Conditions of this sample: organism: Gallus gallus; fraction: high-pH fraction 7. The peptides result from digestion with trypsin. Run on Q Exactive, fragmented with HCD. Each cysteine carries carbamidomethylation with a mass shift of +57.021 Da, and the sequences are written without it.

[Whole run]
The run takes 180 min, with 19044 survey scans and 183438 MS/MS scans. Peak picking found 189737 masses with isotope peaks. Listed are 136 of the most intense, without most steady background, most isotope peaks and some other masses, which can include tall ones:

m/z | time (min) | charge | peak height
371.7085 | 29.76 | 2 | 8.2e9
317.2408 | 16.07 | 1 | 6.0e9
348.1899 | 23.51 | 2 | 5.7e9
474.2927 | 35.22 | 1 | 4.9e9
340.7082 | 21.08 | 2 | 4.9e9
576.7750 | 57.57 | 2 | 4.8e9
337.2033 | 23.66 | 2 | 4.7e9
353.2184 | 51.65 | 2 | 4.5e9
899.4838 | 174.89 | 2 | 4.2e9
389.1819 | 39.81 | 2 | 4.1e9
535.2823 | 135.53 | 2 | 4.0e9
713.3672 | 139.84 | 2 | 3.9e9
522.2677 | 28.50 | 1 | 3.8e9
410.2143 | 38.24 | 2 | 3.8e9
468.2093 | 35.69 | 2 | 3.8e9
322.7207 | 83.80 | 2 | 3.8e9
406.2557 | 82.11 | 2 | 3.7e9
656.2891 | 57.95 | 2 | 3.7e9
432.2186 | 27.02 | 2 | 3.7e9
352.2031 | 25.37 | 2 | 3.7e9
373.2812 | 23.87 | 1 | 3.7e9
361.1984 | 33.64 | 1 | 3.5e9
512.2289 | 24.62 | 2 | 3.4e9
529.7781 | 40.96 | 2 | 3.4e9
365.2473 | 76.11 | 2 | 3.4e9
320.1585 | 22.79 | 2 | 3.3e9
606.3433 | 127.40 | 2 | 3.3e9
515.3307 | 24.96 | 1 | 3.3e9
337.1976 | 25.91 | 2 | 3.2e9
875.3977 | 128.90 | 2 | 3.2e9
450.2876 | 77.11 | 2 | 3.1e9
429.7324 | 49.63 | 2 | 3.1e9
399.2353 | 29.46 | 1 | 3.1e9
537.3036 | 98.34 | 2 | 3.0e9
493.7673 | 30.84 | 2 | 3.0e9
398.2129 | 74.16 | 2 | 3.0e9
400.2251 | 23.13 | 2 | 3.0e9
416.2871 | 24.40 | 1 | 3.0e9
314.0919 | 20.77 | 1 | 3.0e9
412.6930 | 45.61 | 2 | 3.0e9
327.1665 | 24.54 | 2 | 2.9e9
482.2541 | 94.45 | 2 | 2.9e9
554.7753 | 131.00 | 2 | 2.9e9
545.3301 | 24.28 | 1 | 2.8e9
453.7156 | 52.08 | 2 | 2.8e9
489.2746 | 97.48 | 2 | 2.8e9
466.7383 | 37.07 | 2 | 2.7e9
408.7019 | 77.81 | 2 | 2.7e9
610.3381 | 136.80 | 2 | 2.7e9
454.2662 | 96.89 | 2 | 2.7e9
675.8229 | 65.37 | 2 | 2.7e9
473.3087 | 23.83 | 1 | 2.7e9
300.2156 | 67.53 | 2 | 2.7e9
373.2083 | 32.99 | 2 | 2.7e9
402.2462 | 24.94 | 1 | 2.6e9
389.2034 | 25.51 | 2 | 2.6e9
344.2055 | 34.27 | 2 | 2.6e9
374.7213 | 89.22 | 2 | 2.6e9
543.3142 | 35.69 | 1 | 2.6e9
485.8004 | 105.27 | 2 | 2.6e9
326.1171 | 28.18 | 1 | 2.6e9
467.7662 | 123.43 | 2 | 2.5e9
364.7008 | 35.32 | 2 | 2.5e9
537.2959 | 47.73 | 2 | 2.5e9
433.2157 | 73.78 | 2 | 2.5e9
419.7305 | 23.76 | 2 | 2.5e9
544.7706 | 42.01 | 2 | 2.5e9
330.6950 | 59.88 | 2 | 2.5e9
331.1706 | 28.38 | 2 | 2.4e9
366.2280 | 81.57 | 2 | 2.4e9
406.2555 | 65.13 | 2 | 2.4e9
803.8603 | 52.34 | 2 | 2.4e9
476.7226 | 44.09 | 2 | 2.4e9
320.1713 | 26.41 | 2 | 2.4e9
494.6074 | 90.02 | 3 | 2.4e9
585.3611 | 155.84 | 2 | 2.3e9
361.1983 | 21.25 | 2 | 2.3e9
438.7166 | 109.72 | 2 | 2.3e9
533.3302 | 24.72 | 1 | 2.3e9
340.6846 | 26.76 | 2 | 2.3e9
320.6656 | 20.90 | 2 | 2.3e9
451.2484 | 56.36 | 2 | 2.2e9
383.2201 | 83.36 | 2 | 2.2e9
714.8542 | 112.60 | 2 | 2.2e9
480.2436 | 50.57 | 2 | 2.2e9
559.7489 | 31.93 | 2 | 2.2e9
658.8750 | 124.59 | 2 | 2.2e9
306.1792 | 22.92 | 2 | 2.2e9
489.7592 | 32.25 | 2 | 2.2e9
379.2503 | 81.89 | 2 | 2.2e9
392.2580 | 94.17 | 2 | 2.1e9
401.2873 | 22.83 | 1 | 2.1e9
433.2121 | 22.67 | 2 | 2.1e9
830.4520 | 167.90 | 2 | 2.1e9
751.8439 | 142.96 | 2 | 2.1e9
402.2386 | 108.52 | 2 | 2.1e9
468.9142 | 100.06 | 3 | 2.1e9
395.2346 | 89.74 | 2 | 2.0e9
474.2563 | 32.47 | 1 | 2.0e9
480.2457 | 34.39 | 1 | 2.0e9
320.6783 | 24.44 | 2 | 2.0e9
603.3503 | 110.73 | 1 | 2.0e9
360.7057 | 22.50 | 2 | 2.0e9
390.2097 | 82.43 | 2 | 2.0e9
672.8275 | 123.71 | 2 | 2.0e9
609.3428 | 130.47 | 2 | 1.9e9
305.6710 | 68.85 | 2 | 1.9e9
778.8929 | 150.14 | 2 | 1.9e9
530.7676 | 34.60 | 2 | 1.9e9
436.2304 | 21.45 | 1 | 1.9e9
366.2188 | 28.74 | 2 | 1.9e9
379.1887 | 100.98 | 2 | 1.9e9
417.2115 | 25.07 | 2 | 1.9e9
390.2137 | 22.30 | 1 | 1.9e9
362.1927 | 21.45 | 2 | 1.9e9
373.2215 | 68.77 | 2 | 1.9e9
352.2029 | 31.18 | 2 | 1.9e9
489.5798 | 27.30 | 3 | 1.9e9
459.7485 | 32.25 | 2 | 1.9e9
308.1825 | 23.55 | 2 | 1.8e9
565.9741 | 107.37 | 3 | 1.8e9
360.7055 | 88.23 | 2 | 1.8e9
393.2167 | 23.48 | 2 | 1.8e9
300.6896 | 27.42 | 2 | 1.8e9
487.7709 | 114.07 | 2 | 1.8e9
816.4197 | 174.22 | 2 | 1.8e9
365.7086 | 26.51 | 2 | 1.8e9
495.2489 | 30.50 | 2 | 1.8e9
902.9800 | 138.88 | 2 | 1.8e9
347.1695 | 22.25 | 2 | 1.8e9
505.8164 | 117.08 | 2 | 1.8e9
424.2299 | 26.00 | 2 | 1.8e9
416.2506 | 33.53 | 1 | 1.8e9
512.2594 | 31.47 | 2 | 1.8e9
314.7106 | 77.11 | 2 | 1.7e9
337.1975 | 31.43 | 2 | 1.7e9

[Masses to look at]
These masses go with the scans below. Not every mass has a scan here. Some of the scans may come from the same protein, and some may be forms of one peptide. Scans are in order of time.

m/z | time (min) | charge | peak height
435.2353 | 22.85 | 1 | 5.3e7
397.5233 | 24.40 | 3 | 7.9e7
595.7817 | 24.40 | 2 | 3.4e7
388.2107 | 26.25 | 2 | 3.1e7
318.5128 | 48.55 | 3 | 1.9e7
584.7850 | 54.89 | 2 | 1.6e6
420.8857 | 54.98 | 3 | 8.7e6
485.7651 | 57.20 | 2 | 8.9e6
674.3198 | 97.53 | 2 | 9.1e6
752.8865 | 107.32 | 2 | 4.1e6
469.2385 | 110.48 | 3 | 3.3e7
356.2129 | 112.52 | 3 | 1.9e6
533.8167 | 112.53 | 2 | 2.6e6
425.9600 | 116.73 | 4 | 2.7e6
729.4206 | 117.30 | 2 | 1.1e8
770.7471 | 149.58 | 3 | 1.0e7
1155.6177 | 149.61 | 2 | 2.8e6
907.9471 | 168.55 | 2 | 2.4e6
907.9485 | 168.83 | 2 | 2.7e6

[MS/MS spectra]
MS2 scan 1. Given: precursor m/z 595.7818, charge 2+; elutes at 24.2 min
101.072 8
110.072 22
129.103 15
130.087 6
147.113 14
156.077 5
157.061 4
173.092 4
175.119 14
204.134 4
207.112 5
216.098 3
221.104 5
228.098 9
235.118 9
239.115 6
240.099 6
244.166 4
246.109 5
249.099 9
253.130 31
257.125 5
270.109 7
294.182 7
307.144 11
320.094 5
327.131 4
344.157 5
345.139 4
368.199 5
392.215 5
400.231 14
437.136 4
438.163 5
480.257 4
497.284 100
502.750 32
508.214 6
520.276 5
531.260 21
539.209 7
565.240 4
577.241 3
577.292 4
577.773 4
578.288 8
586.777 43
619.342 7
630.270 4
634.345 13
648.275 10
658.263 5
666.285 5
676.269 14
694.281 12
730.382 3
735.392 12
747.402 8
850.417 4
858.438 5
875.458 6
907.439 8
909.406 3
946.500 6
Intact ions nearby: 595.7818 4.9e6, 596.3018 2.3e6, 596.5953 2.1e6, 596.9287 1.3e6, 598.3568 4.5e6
Marked peaks:
| m/z | ion |
|---|---|
| 175.119 | y1 |
| 400.231 | y3 |
| 497.284 | y4 |
| 634.345 | y5 |
| 735.392 | y6 |
| 368.199 | y6++ |
| 850.417 | y7 |
| 907.439 | y8 |
| 502.750 | y9++ |
| 531.260 | y10++ |
| 694.281 | b7 |
| 480.257 | y4-NH3 |
| 438.163 | b5-H2O |
| 539.209 | b6-H2O |
| 676.269 | b7-H2O |
| 666.285 | a7 |
| 586.777 | precursor-H2O++ |
| 221.104 | internal-TH-H2O |
| 235.118 | internal-HP |
| 239.115 | internal-TH |
| 270.109 | internal-PGD |
| 327.131 | internal-GPGD |
| 508.214 | internal-PGDTH |
| 101.072 | imm. Q |
| 110.072 | imm. H |
Interpretation: EGPGDTHPPQR (prob. 99%)

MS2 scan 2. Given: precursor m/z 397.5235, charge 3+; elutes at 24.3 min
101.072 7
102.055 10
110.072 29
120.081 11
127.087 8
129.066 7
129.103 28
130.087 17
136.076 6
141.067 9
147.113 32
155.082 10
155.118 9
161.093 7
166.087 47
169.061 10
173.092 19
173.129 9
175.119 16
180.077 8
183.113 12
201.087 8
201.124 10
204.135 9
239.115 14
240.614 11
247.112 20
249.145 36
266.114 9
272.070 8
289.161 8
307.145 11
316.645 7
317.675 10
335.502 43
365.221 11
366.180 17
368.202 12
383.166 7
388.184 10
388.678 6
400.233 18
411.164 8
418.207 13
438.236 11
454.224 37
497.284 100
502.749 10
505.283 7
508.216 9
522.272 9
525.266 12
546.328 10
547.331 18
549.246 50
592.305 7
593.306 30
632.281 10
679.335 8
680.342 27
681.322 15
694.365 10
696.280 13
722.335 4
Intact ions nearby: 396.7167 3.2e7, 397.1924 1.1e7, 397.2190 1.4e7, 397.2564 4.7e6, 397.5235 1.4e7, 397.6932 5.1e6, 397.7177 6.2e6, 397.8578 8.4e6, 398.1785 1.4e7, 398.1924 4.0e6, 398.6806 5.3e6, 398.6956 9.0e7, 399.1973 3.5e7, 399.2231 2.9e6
Same neutral mass as scan 1, at another charge and at about the same time. The peaks in common include scan 1's y1, y3, y4, y6++ and y9++.
Marked peaks:
| m/z | ion |
|---|---|
| 175.119 | y1 |
| 400.233 | y3 |
| 497.284 | y4 |
| 249.145 | y4++ |
| 317.675 | y5++ |
| 368.202 | y6++ |
| 454.224 | y8++ |
| 502.749 | y9++ |
| 335.502 | y9+++ |
| 169.061 | b2-H2O |
| 266.114 | b3-H2O |
| 102.055 | a1 |
| 411.164 | internal-GDTH |
| 508.216 | internal-PGDTH |
| 101.072 | imm. Q |
| 110.072 | imm. H |
Interpretation: EGPGDTHPPQR (prob. 99%)

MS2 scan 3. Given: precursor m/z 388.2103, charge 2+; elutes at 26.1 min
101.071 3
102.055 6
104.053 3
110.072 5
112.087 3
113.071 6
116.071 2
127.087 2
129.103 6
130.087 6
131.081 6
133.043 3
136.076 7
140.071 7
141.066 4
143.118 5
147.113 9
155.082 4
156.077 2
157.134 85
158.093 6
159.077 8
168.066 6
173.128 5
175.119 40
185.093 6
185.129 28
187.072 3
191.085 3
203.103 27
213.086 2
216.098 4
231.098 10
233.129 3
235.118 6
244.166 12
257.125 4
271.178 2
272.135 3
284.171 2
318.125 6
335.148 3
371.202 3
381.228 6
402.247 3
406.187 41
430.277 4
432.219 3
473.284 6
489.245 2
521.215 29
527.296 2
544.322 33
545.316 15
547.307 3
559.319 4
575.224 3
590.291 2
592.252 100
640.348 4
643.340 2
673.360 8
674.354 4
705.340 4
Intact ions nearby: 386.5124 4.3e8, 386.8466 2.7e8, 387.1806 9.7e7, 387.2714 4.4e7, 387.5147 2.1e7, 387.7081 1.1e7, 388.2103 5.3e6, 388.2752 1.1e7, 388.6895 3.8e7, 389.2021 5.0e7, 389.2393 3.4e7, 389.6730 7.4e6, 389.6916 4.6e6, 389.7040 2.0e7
Marked peaks:
| m/z | ion |
|---|---|
| 175.119 | y1 |
| 402.247 | y3 |
| 473.284 | y4 |
| 544.322 | y5 |
| 673.360 | y6 |
| 231.098 | b2 |
| 158.093 | y1-NH3 |
| 271.178 | y2-NH3 |
| 527.296 | y5-NH3 |
| 213.086 | b2-H2O |
| 203.103 | a2 |
| 257.125 | internal-AAN |
| 102.055 | imm. E |
| 112.087 | imm. R-NH3 |
Interpretation: TEAANLR at M+1 (prob. 90%) / TEAAQVR at M+1 (prob. 5%)

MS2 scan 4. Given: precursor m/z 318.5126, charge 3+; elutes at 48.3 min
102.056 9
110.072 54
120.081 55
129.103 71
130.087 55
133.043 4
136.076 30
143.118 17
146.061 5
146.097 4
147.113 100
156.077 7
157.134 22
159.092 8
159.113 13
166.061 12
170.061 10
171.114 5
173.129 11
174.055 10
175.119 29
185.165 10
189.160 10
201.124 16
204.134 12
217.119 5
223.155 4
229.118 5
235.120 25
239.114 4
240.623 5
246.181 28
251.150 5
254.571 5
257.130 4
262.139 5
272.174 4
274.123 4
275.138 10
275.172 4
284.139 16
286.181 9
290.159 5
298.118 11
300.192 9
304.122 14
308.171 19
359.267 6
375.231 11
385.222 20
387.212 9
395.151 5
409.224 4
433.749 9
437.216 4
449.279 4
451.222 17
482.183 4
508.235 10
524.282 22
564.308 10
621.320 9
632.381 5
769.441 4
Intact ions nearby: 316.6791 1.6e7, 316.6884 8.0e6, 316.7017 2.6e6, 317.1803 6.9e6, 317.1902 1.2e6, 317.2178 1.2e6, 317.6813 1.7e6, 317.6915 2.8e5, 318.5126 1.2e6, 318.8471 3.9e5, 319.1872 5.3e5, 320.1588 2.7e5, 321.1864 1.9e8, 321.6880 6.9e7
Marked peaks:
| m/z | ion |
|---|---|
| 147.113 | y1 |
| 246.181 | y2 |
| 359.267 | y3 |
| 632.381 | y5 |
| 769.441 | y6 |
| 385.222 | y6++ |
| 433.749 | y7++ |
| 482.183 | b4 |
| 129.103 | y1-H2O |
| 130.087 | y1-NH3 |
| 395.151 | internal-PHC |
| 508.235 | internal-PHCL |
| 621.320 | internal-PHCLL |
| 110.072 | imm. H |
| 133.043 | imm. C(cam) |
Interpretation: SPHCLLVK (prob. 99%)

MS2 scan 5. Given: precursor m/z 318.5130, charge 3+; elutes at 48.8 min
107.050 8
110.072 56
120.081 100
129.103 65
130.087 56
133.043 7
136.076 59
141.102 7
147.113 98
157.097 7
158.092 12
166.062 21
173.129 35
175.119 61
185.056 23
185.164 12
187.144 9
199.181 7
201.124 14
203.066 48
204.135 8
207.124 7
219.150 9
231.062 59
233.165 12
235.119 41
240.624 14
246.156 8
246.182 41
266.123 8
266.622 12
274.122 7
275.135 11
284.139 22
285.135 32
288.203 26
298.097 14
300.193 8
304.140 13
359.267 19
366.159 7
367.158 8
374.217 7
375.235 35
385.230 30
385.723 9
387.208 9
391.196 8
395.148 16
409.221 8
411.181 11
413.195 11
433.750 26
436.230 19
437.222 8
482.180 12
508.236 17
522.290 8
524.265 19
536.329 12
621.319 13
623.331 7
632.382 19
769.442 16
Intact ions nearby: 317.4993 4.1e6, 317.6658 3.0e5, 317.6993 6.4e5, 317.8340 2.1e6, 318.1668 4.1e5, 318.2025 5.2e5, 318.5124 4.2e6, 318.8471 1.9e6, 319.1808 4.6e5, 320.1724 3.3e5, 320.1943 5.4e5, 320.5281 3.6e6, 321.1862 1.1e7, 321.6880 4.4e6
Same precursor as scan 4. Recurring here: that scan's b4, y1, y2, y3, y5, y6 and y7++.
Marked peaks:
| m/z | ion |
|---|---|
| 147.113 | y1 |
| 246.182 | y2 |
| 359.267 | y3 |
| 632.382 | y5 |
| 769.442 | y6 |
| 433.750 | y7++ |
| 482.180 | b4 |
| 129.103 | y1-H2O |
| 130.087 | y1-NH3 |
| 304.140 | b3-H2O |
| 157.097 | a2 |
| 387.208 | internal-CLL |
| 395.148 | internal-PHC |
| 411.181 | internal-HCL |
| 508.236 | internal-PHCL |
| 524.265 | internal-HCLL |
| 621.319 | internal-PHCLL |
| 110.072 | imm. H |
| 133.043 | imm. C(cam) |
Interpretation: SPHCLLVK (prob. 99%)

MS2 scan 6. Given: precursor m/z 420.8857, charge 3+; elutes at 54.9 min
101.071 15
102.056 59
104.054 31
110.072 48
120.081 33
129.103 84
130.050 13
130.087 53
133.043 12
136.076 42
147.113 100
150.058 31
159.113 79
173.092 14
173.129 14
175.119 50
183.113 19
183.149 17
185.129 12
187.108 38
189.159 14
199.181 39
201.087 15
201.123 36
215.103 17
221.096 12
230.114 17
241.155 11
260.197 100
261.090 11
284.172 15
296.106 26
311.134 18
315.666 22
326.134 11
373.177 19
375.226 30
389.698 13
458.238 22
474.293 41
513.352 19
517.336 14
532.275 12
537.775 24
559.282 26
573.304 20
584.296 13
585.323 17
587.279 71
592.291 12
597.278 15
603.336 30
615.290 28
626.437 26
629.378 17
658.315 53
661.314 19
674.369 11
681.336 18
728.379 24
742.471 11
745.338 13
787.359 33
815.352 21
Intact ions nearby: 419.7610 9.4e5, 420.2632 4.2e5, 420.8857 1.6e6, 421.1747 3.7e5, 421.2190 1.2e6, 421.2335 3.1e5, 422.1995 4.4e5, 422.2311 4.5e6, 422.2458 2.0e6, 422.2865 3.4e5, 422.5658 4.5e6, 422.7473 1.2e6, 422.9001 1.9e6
Marked peaks:
| m/z | ion |
|---|---|
| 147.113 | y1 |
| 260.197 | y2 |
| 375.226 | y3 |
| 474.293 | y4 |
| 603.336 | y5 |
| 674.369 | y6 |
| 537.775 | y9++ |
| 187.108 | b2 |
| 458.238 | b4 |
| 587.279 | b5 |
| 658.315 | b6 |
| 787.359 | b7 |
| 129.103 | y1-H2O |
| 130.087 | y1-NH3 |
| 585.323 | y5-H2O |
| 159.113 | a2 |
| 559.282 | a5 |
| 102.056 | imm. E |
Interpretation: SVRDEAEVDIK (prob. 99%)

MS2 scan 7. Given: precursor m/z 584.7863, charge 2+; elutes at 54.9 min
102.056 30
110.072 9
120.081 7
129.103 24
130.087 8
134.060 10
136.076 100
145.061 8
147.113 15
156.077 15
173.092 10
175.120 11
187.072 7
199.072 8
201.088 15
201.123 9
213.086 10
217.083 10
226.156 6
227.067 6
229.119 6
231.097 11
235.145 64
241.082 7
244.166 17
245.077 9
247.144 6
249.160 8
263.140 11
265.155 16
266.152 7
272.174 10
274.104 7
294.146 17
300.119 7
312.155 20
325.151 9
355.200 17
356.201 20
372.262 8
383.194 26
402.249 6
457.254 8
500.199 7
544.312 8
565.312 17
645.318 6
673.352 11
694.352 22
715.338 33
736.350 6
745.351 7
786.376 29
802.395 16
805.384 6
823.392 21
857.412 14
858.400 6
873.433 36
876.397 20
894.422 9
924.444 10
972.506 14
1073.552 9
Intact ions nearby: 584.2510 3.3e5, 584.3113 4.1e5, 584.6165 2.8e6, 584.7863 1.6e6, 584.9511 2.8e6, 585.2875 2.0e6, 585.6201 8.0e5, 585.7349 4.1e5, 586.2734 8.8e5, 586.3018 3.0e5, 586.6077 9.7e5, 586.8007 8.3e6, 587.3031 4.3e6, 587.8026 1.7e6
Marked peaks:
| m/z | ion |
|---|---|
| 175.120 | y1 |
| 272.174 | y2 |
| 457.254 | y4 |
| 715.338 | y6 |
| 786.376 | y7 |
| 857.412 | y8 |
| 213.086 | b2 |
| 312.155 | b3 |
| 383.194 | b4 |
| 294.146 | b3-H2O |
| 355.200 | a4 |
| 102.056 | imm. E |
Interpretation: [-17.0265]-QTVAAEENAPR (prob. 90%)
Apparently also in the isolation window: YVEASETVAEEGDKPK [z=3] - y1 147.113, y2 244.166, b2 263.140, y3 372.262, y5 544.312, y6 673.352, y7 802.395, y8 873.433, y9 972.506, y10 1073.552

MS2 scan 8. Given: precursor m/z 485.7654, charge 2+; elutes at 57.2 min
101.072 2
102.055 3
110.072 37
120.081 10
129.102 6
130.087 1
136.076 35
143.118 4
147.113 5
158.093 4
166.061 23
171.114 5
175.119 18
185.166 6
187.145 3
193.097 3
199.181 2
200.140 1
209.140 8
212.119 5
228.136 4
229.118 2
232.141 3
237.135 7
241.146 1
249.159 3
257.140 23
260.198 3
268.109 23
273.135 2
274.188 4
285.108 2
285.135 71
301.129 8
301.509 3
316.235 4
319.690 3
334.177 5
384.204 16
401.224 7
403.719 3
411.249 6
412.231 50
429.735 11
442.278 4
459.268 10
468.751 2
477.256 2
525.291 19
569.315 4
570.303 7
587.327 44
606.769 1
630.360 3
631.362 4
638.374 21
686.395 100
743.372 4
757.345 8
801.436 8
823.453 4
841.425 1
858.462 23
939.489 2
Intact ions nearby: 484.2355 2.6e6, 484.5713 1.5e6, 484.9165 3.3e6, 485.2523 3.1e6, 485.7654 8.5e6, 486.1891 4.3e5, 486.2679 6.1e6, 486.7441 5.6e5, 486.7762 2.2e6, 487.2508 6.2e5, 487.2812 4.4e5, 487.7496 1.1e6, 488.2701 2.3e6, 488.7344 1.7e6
Marked peaks:
| m/z | ion |
|---|---|
| 175.119 | y1 |
| 232.141 | y2 |
| 459.268 | y4 |
| 587.327 | y5 |
| 686.395 | y6 |
| 823.453 | y7 |
| 412.231 | y7++ |
| 285.135 | b2 |
| 384.204 | b3 |
| 158.093 | y1-NH3 |
| 570.303 | y5-NH3 |
| 403.719 | y7-NH3++ |
| 257.140 | a2 |
| 477.256 | precursor-NH3++ |
| 143.118 | internal-LG-CO |
| 171.114 | internal-LG |
| 200.140 | internal-VQ-CO |
| 209.140 | internal-HV-CO |
| 228.136 | internal-VQ |
| 237.135 | internal-HV |
| 101.072 | imm. Q |
| 110.072 | imm. H |
| 120.081 | imm. F |
Interpretation: FHVQNLGR (prob. 99%)

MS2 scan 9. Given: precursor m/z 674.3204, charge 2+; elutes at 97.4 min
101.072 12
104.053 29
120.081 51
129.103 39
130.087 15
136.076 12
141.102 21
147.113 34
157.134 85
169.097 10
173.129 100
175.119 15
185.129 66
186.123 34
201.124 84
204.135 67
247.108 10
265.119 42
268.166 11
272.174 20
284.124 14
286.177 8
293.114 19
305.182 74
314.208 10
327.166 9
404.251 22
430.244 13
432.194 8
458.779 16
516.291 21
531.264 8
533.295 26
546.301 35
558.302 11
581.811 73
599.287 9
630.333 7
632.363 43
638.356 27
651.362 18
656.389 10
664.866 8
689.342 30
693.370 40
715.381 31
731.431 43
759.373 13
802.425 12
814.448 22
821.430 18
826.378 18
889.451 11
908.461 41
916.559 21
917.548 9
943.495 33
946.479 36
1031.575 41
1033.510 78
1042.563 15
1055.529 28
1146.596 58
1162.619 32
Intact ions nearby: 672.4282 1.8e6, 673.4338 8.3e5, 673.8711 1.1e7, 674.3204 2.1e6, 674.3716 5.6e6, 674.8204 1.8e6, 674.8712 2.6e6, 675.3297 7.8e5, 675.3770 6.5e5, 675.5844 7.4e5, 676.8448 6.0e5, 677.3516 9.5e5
Marked peaks:
| m/z | ion |
|---|---|
| 175.119 | y1 |
| 546.301 | y5 |
| 693.370 | y6 |
| 821.430 | y7 |
| 908.461 | y8 |
| 1055.529 | y9 |
| 293.114 | b2 |
| 265.119 | a2 |
| 101.072 | imm. Q |
| 120.081 | imm. F |
| 136.076 | imm. Y |
Interpretation: EYFSQFGSVQR (prob. 99%)

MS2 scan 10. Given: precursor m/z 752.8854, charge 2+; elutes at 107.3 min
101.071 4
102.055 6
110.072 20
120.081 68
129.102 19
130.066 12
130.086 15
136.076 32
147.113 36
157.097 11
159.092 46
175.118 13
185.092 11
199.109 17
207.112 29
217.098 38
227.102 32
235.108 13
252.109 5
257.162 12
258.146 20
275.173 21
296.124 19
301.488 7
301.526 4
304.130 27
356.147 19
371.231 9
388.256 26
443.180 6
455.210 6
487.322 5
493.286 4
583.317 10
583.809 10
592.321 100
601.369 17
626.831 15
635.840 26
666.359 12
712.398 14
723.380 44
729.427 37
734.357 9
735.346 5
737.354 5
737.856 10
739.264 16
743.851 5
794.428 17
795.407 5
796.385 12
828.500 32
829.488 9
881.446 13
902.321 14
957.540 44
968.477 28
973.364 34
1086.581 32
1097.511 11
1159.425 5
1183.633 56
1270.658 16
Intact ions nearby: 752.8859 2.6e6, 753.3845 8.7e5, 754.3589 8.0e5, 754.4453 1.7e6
Marked peaks:
| m/z | ion |
|---|---|
| 147.113 | y1 |
| 275.173 | y2 |
| 388.256 | y3 |
| 487.322 | y4 |
| 601.369 | y5 |
| 729.427 | y6 |
| 828.500 | y7 |
| 957.540 | y8 |
| 1086.581 | y9 |
| 1183.633 | y10 |
| 592.321 | y10++ |
| 1270.658 | y11 |
| 635.840 | y11++ |
| 235.108 | b2 |
| 129.102 | y1-H2O |
| 130.086 | y1-NH3 |
| 257.162 | y2-H2O |
| 258.146 | y2-NH3 |
| 371.231 | y3-NH3 |
| 712.398 | y6-NH3 |
| 583.317 | y10-H2O++ |
| 583.809 | y10-NH3++ |
| 626.831 | y11-H2O++ |
| 217.098 | b2-H2O |
| 304.130 | b3-H2O |
| 207.112 | a2 |
| 157.097 | internal-SP-CO |
| 185.092 | internal-SP |
| 199.109 | internal-PE-CO |
| 227.102 | internal-PE |
| 356.147 | internal-PEE |
| 443.180 | internal-SPEE |
| 101.071 | imm. Q |
| 102.055 | imm. E |
| 120.081 | imm. F |
Interpretation: FSSPEEVQNVLQK (prob. 99%)

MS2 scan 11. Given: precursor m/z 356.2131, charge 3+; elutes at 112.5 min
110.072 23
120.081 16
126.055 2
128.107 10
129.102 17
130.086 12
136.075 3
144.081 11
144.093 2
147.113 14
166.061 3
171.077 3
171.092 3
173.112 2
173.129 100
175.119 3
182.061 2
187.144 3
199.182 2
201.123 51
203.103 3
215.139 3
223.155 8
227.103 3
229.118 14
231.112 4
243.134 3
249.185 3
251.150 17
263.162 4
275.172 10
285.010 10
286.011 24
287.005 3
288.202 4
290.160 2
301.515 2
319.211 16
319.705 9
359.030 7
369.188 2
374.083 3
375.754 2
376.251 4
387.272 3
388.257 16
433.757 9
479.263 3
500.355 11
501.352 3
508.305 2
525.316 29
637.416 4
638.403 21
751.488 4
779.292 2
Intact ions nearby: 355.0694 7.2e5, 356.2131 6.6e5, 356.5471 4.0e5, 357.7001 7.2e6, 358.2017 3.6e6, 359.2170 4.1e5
Marked peaks:
| m/z | ion |
|---|---|
| 147.113 | y1 |
| 388.257 | y3 |
| 525.316 | y4 |
| 263.162 | y4++ |
| 638.403 | y5 |
| 319.705 | y5++ |
| 751.488 | y6 |
| 376.251 | y6++ |
| 433.757 | y7++ |
| 201.123 | b2 |
| 129.102 | y1-H2O |
| 130.086 | y1-NH3 |
| 173.129 | a2 |
| 223.155 | internal-IH-CO |
| 229.118 | internal-DI |
| 251.150 | internal-IH |
| 479.263 | internal-DIIH |
| 110.072 | imm. H |
Interpretation: VTDIIHQLK (prob. 99%)

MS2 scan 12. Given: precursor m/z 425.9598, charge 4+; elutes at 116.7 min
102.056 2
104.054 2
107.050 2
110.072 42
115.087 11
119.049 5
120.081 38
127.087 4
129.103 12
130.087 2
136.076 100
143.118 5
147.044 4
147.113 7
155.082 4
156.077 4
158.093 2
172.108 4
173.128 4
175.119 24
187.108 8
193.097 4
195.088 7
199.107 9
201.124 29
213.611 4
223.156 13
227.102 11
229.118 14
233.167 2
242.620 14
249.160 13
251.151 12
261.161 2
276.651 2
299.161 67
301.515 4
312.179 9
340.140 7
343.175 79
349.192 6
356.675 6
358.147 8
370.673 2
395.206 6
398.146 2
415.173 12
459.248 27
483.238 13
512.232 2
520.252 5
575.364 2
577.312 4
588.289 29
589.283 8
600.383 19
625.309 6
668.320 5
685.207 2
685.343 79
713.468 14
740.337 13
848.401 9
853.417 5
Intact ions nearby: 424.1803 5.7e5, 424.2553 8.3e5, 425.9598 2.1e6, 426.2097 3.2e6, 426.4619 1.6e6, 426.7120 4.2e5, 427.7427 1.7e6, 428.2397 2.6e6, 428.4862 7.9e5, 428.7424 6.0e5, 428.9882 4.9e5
Marked peaks:
| m/z | ion |
|---|---|
| 175.119 | y1 |
| 312.179 | y2 |
| 459.248 | y3 |
| 588.289 | y4 |
| 685.343 | y5 |
| 343.175 | y5++ |
| 229.118 | y5+++ |
| 848.401 | y6 |
| 358.147 | b3 |
| 415.173 | b4 |
| 512.232 | b5 |
| 625.309 | b6 |
| 740.337 | b7 |
| 370.673 | b7++ |
| 853.417 | b8 |
| 158.093 | y1-NH3 |
| 668.320 | y5-NH3 |
| 340.140 | b3-H2O |
| 193.097 | a2 |
| 127.087 | internal-GP-CO |
| 155.082 | internal-GP |
| 195.088 | internal-HG |
| 199.107 | internal-PE-CO |
| 227.102 | internal-PE |
| 102.056 | imm. E |
| 110.072 | imm. H |
| 120.081 | imm. F |
| 136.076 | imm. Y |
Interpretation: GYHGPLDLYPEFHR (prob. 99%)

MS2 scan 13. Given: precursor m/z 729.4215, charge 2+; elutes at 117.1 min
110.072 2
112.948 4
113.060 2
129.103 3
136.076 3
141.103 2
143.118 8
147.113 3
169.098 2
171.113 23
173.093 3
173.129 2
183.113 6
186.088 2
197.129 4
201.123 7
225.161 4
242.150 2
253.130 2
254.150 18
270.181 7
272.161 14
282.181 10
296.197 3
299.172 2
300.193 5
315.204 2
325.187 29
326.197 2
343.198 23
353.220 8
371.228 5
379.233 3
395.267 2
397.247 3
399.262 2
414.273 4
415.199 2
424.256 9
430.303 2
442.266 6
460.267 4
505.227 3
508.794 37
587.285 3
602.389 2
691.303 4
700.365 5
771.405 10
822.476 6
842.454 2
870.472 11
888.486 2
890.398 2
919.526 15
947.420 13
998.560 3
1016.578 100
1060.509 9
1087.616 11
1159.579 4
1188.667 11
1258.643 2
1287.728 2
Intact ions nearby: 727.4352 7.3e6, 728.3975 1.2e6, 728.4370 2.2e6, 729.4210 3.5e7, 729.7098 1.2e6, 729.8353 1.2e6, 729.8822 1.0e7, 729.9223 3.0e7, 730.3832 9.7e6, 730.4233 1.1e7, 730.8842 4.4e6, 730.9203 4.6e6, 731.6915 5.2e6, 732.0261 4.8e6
Marked peaks:
| m/z | ion |
|---|---|
| 147.113 | y1 |
| 430.303 | y4 |
| 602.389 | y6 |
| 822.476 | y8 |
| 919.526 | y9 |
| 460.267 | y9++ |
| 1016.578 | y10 |
| 508.794 | y10++ |
| 1087.616 | y11 |
| 1188.667 | y12 |
| 1287.728 | y13 |
| 171.113 | b2 |
| 270.181 | b3 |
| 371.228 | b4 |
| 442.266 | b5 |
| 129.103 | y1-H2O |
| 300.193 | y3-NH3 |
| 998.560 | y10-H2O |
| 353.220 | b4-H2O |
| 424.256 | b5-H2O |
| 143.118 | a2 |
| 414.273 | a5 |
| 141.103 | internal-AP-CO |
| 169.098 | internal-AP |
| 173.093 | internal-TA |
| 254.150 | internal-AVT-H2O |
| 272.161 | internal-AVT |
| 343.198 | internal-AVTA |
| 415.199 | internal-PPGY |
| 587.285 | internal-PPGYTA |
| 136.076 | imm. Y |
Interpretation: VAVTAPPGYTALAVK (prob. 99%)
Apparently also in the isolation window: VTVVLGAQWGDEGK [z=2] - b2 201.123, b4 399.262, y5 505.227, y6 691.303, y8 890.398, y9 947.420, y10 1060.509, y11 1159.579, y12 1258.643

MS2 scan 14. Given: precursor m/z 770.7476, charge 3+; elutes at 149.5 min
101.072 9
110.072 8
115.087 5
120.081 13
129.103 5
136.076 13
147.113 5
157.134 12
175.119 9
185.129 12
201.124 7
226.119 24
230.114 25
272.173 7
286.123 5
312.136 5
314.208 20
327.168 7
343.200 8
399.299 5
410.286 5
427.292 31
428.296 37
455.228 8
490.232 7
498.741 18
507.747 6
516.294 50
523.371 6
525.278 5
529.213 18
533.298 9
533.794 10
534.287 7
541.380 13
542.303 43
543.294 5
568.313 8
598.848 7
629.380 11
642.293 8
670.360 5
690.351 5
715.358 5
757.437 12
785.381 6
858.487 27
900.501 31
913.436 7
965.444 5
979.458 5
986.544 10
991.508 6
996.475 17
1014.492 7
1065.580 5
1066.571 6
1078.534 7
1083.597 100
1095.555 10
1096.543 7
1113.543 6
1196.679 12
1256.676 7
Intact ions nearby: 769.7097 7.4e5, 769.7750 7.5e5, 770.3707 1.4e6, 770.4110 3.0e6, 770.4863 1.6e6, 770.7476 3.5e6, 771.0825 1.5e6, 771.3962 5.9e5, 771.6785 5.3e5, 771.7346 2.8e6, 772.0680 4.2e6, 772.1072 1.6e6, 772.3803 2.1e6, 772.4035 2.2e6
Marked peaks:
| m/z | ion |
|---|---|
| 175.119 | y1 |
| 272.173 | y2 |
| 516.294 | y4 |
| 629.380 | y5 |
| 757.437 | y6 |
| 858.487 | y7 |
| 986.544 | y8 |
| 1083.597 | y9 |
| 542.303 | y9++ |
| 1196.679 | y10 |
| 598.848 | y10++ |
| 185.129 | b2 |
| 785.381 | b7 |
| 913.436 | b8 |
| 1014.492 | b9 |
| 1065.580 | y9-H2O |
| 1066.571 | y9-NH3 |
| 533.298 | y9-H2O++ |
| 533.794 | y9-NH3++ |
| 996.475 | b9-H2O |
| 1095.555 | b10-H2O |
| 157.134 | a2 |
| 201.124 | internal-TV |
| 226.119 | internal-PQ |
| 230.114 | internal-QT |
| 314.208 | internal-TVL |
| 327.168 | internal-PQT |
| 343.200 | internal-TQI |
| 455.228 | internal-PQTQ |
| 568.313 | internal-PQTQI |
| 101.072 | imm. Q |
| 120.081 | imm. F |
Interpretation: ALTEQNQQTVLPQTQIPFPR at M+1 (prob. 99%)

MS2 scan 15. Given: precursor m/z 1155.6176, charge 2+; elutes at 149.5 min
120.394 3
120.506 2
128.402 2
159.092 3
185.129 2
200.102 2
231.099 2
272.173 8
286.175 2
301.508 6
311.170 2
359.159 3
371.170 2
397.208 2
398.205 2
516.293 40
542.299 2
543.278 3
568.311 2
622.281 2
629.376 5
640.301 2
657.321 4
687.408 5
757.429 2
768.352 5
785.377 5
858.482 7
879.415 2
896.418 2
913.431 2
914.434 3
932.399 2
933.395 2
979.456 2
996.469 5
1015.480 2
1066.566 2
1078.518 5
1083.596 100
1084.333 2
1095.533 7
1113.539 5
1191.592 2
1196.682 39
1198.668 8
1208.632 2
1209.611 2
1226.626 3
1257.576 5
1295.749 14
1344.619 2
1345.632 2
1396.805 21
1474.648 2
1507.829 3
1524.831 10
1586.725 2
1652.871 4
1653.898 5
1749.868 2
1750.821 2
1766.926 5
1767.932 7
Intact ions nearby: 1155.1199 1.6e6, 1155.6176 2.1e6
Marked peaks:
| m/z | ion |
|---|---|
| 272.173 | y2 |
| 516.293 | y4 |
| 629.376 | y5 |
| 757.429 | y6 |
| 858.482 | y7 |
| 1083.596 | y9 |
| 1196.682 | y10 |
| 1295.749 | y11 |
| 1396.805 | y12 |
| 1524.831 | y13 |
| 1766.926 | y15 |
| 185.129 | b2 |
| 286.175 | b3 |
| 543.278 | b5 |
| 657.321 | b6 |
| 785.377 | b7 |
| 913.431 | b8 |
| 1113.539 | b10 |
| 1226.626 | b11 |
| 1066.566 | y9-NH3 |
| 1507.829 | y13-NH3 |
| 397.208 | b4-H2O |
| 640.301 | b6-NH3 |
| 768.352 | b7-NH3 |
| 896.418 | b8-NH3 |
| 996.469 | b9-H2O |
| 1095.533 | b10-H2O |
| 1208.632 | b11-H2O |
| 1209.611 | b11-NH3 |
| 231.099 | internal-TE |
| 359.159 | internal-TEQ |
| 371.170 | internal-QNQ |
| 568.311 | internal-PQTQI |
| 914.434 | b8 M+1 |
| 1767.932 | y15 M+1 |
Interpretation: ALTEQNQQTVLPQTQIPFPR at M+1 (prob. 99%)

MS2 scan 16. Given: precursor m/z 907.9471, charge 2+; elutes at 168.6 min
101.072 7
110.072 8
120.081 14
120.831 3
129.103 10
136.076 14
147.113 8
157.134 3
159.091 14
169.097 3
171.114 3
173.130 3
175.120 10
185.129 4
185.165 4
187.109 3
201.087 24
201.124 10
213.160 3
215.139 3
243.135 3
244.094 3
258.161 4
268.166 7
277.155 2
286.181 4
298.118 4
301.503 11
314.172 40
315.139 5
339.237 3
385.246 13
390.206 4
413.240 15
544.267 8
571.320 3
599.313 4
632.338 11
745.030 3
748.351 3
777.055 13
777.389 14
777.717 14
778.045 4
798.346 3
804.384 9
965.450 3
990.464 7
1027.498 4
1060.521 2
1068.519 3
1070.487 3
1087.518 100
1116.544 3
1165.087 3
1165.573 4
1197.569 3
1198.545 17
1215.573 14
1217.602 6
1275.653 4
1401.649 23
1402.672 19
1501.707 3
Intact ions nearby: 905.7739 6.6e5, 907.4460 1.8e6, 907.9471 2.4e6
Marked peaks:
| m/z | ion |
|---|---|
| 175.120 | y1 |
| 390.206 | y3 |
| 632.338 | y5 |
| 804.384 | y7 |
| 990.464 | y8 |
| 1087.518 | y9 |
| 544.267 | y9++ |
| 1215.573 | y10 |
| 1401.649 | y11 |
| 201.087 | b2 |
| 314.172 | b3 |
| 413.240 | b4 |
| 599.313 | b5 |
| 1070.487 | y9-NH3 |
| 1197.569 | y10-H2O |
| 1198.545 | y10-NH3 |
| 286.181 | a3 |
| 385.246 | a4 |
| 185.165 | internal-LV-CO |
| 213.160 | internal-LV |
| 215.139 | internal-EL-CO |
| 243.135 | internal-EL |
| 101.072 | imm. Q |
| 159.091 | imm. W |
Interpretation: AELVWQPWGDLETNR at M+1 (prob. 99%)

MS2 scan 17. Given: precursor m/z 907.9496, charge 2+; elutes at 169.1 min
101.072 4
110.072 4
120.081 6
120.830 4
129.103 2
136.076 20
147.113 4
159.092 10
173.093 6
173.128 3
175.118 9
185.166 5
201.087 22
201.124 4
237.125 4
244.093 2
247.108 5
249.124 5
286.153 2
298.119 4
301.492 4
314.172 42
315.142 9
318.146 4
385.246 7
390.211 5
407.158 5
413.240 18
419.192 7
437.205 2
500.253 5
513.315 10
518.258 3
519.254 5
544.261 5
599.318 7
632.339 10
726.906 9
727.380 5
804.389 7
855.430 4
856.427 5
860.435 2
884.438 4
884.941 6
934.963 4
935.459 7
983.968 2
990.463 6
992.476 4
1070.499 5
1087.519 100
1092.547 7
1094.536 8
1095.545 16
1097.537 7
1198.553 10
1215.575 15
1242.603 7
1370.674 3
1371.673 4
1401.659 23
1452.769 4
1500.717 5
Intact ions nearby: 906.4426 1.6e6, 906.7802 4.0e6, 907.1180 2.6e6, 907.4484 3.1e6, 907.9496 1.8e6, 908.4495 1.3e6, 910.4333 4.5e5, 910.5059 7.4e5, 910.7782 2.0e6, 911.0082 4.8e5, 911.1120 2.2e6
Marked peaks:
| m/z | ion |
|---|---|
| 175.118 | y1 |
| 390.211 | y3 |
| 519.254 | y4 |
| 632.339 | y5 |
| 804.389 | y7 |
| 990.463 | y8 |
| 1087.519 | y9 |
| 544.261 | y9++ |
| 1215.575 | y10 |
| 1401.659 | y11 |
| 1500.717 | y12 |
| 201.087 | b2 |
| 314.172 | b3 |
| 413.240 | b4 |
| 599.318 | b5 |
| 727.380 | b6 |
| 1070.499 | y9-NH3 |
| 1198.553 | y10-NH3 |
| 173.093 | a2 |
| 385.246 | a4 |
| 286.153 | internal-VW |
| 101.072 | imm. Q |
| 159.092 | imm. W |
Interpretation: AELVWQPWGDLETNR at M+1 (prob. 99%)

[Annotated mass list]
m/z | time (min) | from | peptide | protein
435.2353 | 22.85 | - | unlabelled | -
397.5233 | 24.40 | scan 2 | EGPGDTHPPQR | RRP7A
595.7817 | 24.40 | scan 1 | EGPGDTHPPQR | RRP7A
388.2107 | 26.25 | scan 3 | TEAANLR at M+1 | RRP7A
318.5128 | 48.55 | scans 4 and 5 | SPHCLLVK | RRP7A
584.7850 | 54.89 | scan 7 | [-17.0265]-QTVAAEENAPR | ELMSAN1
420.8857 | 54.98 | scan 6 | SVRDEAEVDIK | ELMSAN1
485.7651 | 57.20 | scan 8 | FHVQNLGR | ALG9
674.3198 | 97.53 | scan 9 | EYFSQFGSVQR | SLIRP
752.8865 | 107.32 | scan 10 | FSSPEEVQNVLQK | SLIRP
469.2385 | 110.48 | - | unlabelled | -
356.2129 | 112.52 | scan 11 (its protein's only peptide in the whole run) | VTDIIHQLK | Aminotran_5 domain-containing protein (Q9N4F1) (rests on one peptide)
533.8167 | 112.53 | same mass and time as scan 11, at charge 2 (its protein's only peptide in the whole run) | VTDIIHQLK | Aminotran_5 domain-containing protein (Q9N4F1) (rests on one peptide)
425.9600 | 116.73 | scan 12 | GYHGPLDLYPEFHR | ALG9
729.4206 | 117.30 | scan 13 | VAVTAPPGYTALAVK | RRP7A
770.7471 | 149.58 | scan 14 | ALTEQNQQTVLPQTQIPFPR at M+1 | ELMSAN1
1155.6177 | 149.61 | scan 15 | ALTEQNQQTVLPQTQIPFPR at M+1 | ELMSAN1
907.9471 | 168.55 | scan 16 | AELVWQPWGDLETNR at M+1 | ELMSAN1
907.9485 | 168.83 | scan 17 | AELVWQPWGDLETNR at M+1 | ELMSAN1

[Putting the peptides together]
- Scans 1, 2, 3, 4, 5 and 13: 4 peptides of Ribosomal RNA processing 7 homolog A (RRP7A, A0A8V0YFV6). These scans cover residues 8-22, 29-36, 42-52 and 216-222 of its 278 residues.
- Scans 6, 7, 14, 15, 16 and 17: 4 peptides of Mitotic deacetylase associated SANT domain protein (ELMSAN1, A0A8V0ZM69). These scans cover residues 315-334, 432-442, 759-773 and 908-918 of its 1116 residues.
- Scans 8 and 12: 2 peptides of Mannosyltransferase (ALG9, A0A8V0ZKG9). These scans cover residues 337-344 and 434-447 of its 610 residues.
- Scans 9 and 10: 2 peptides of SRA stem-loop interacting RNA binding protein (SLIRP, A0A1D5NYU5). These scans cover residues 33-43 and 63-75 of its 104 residues.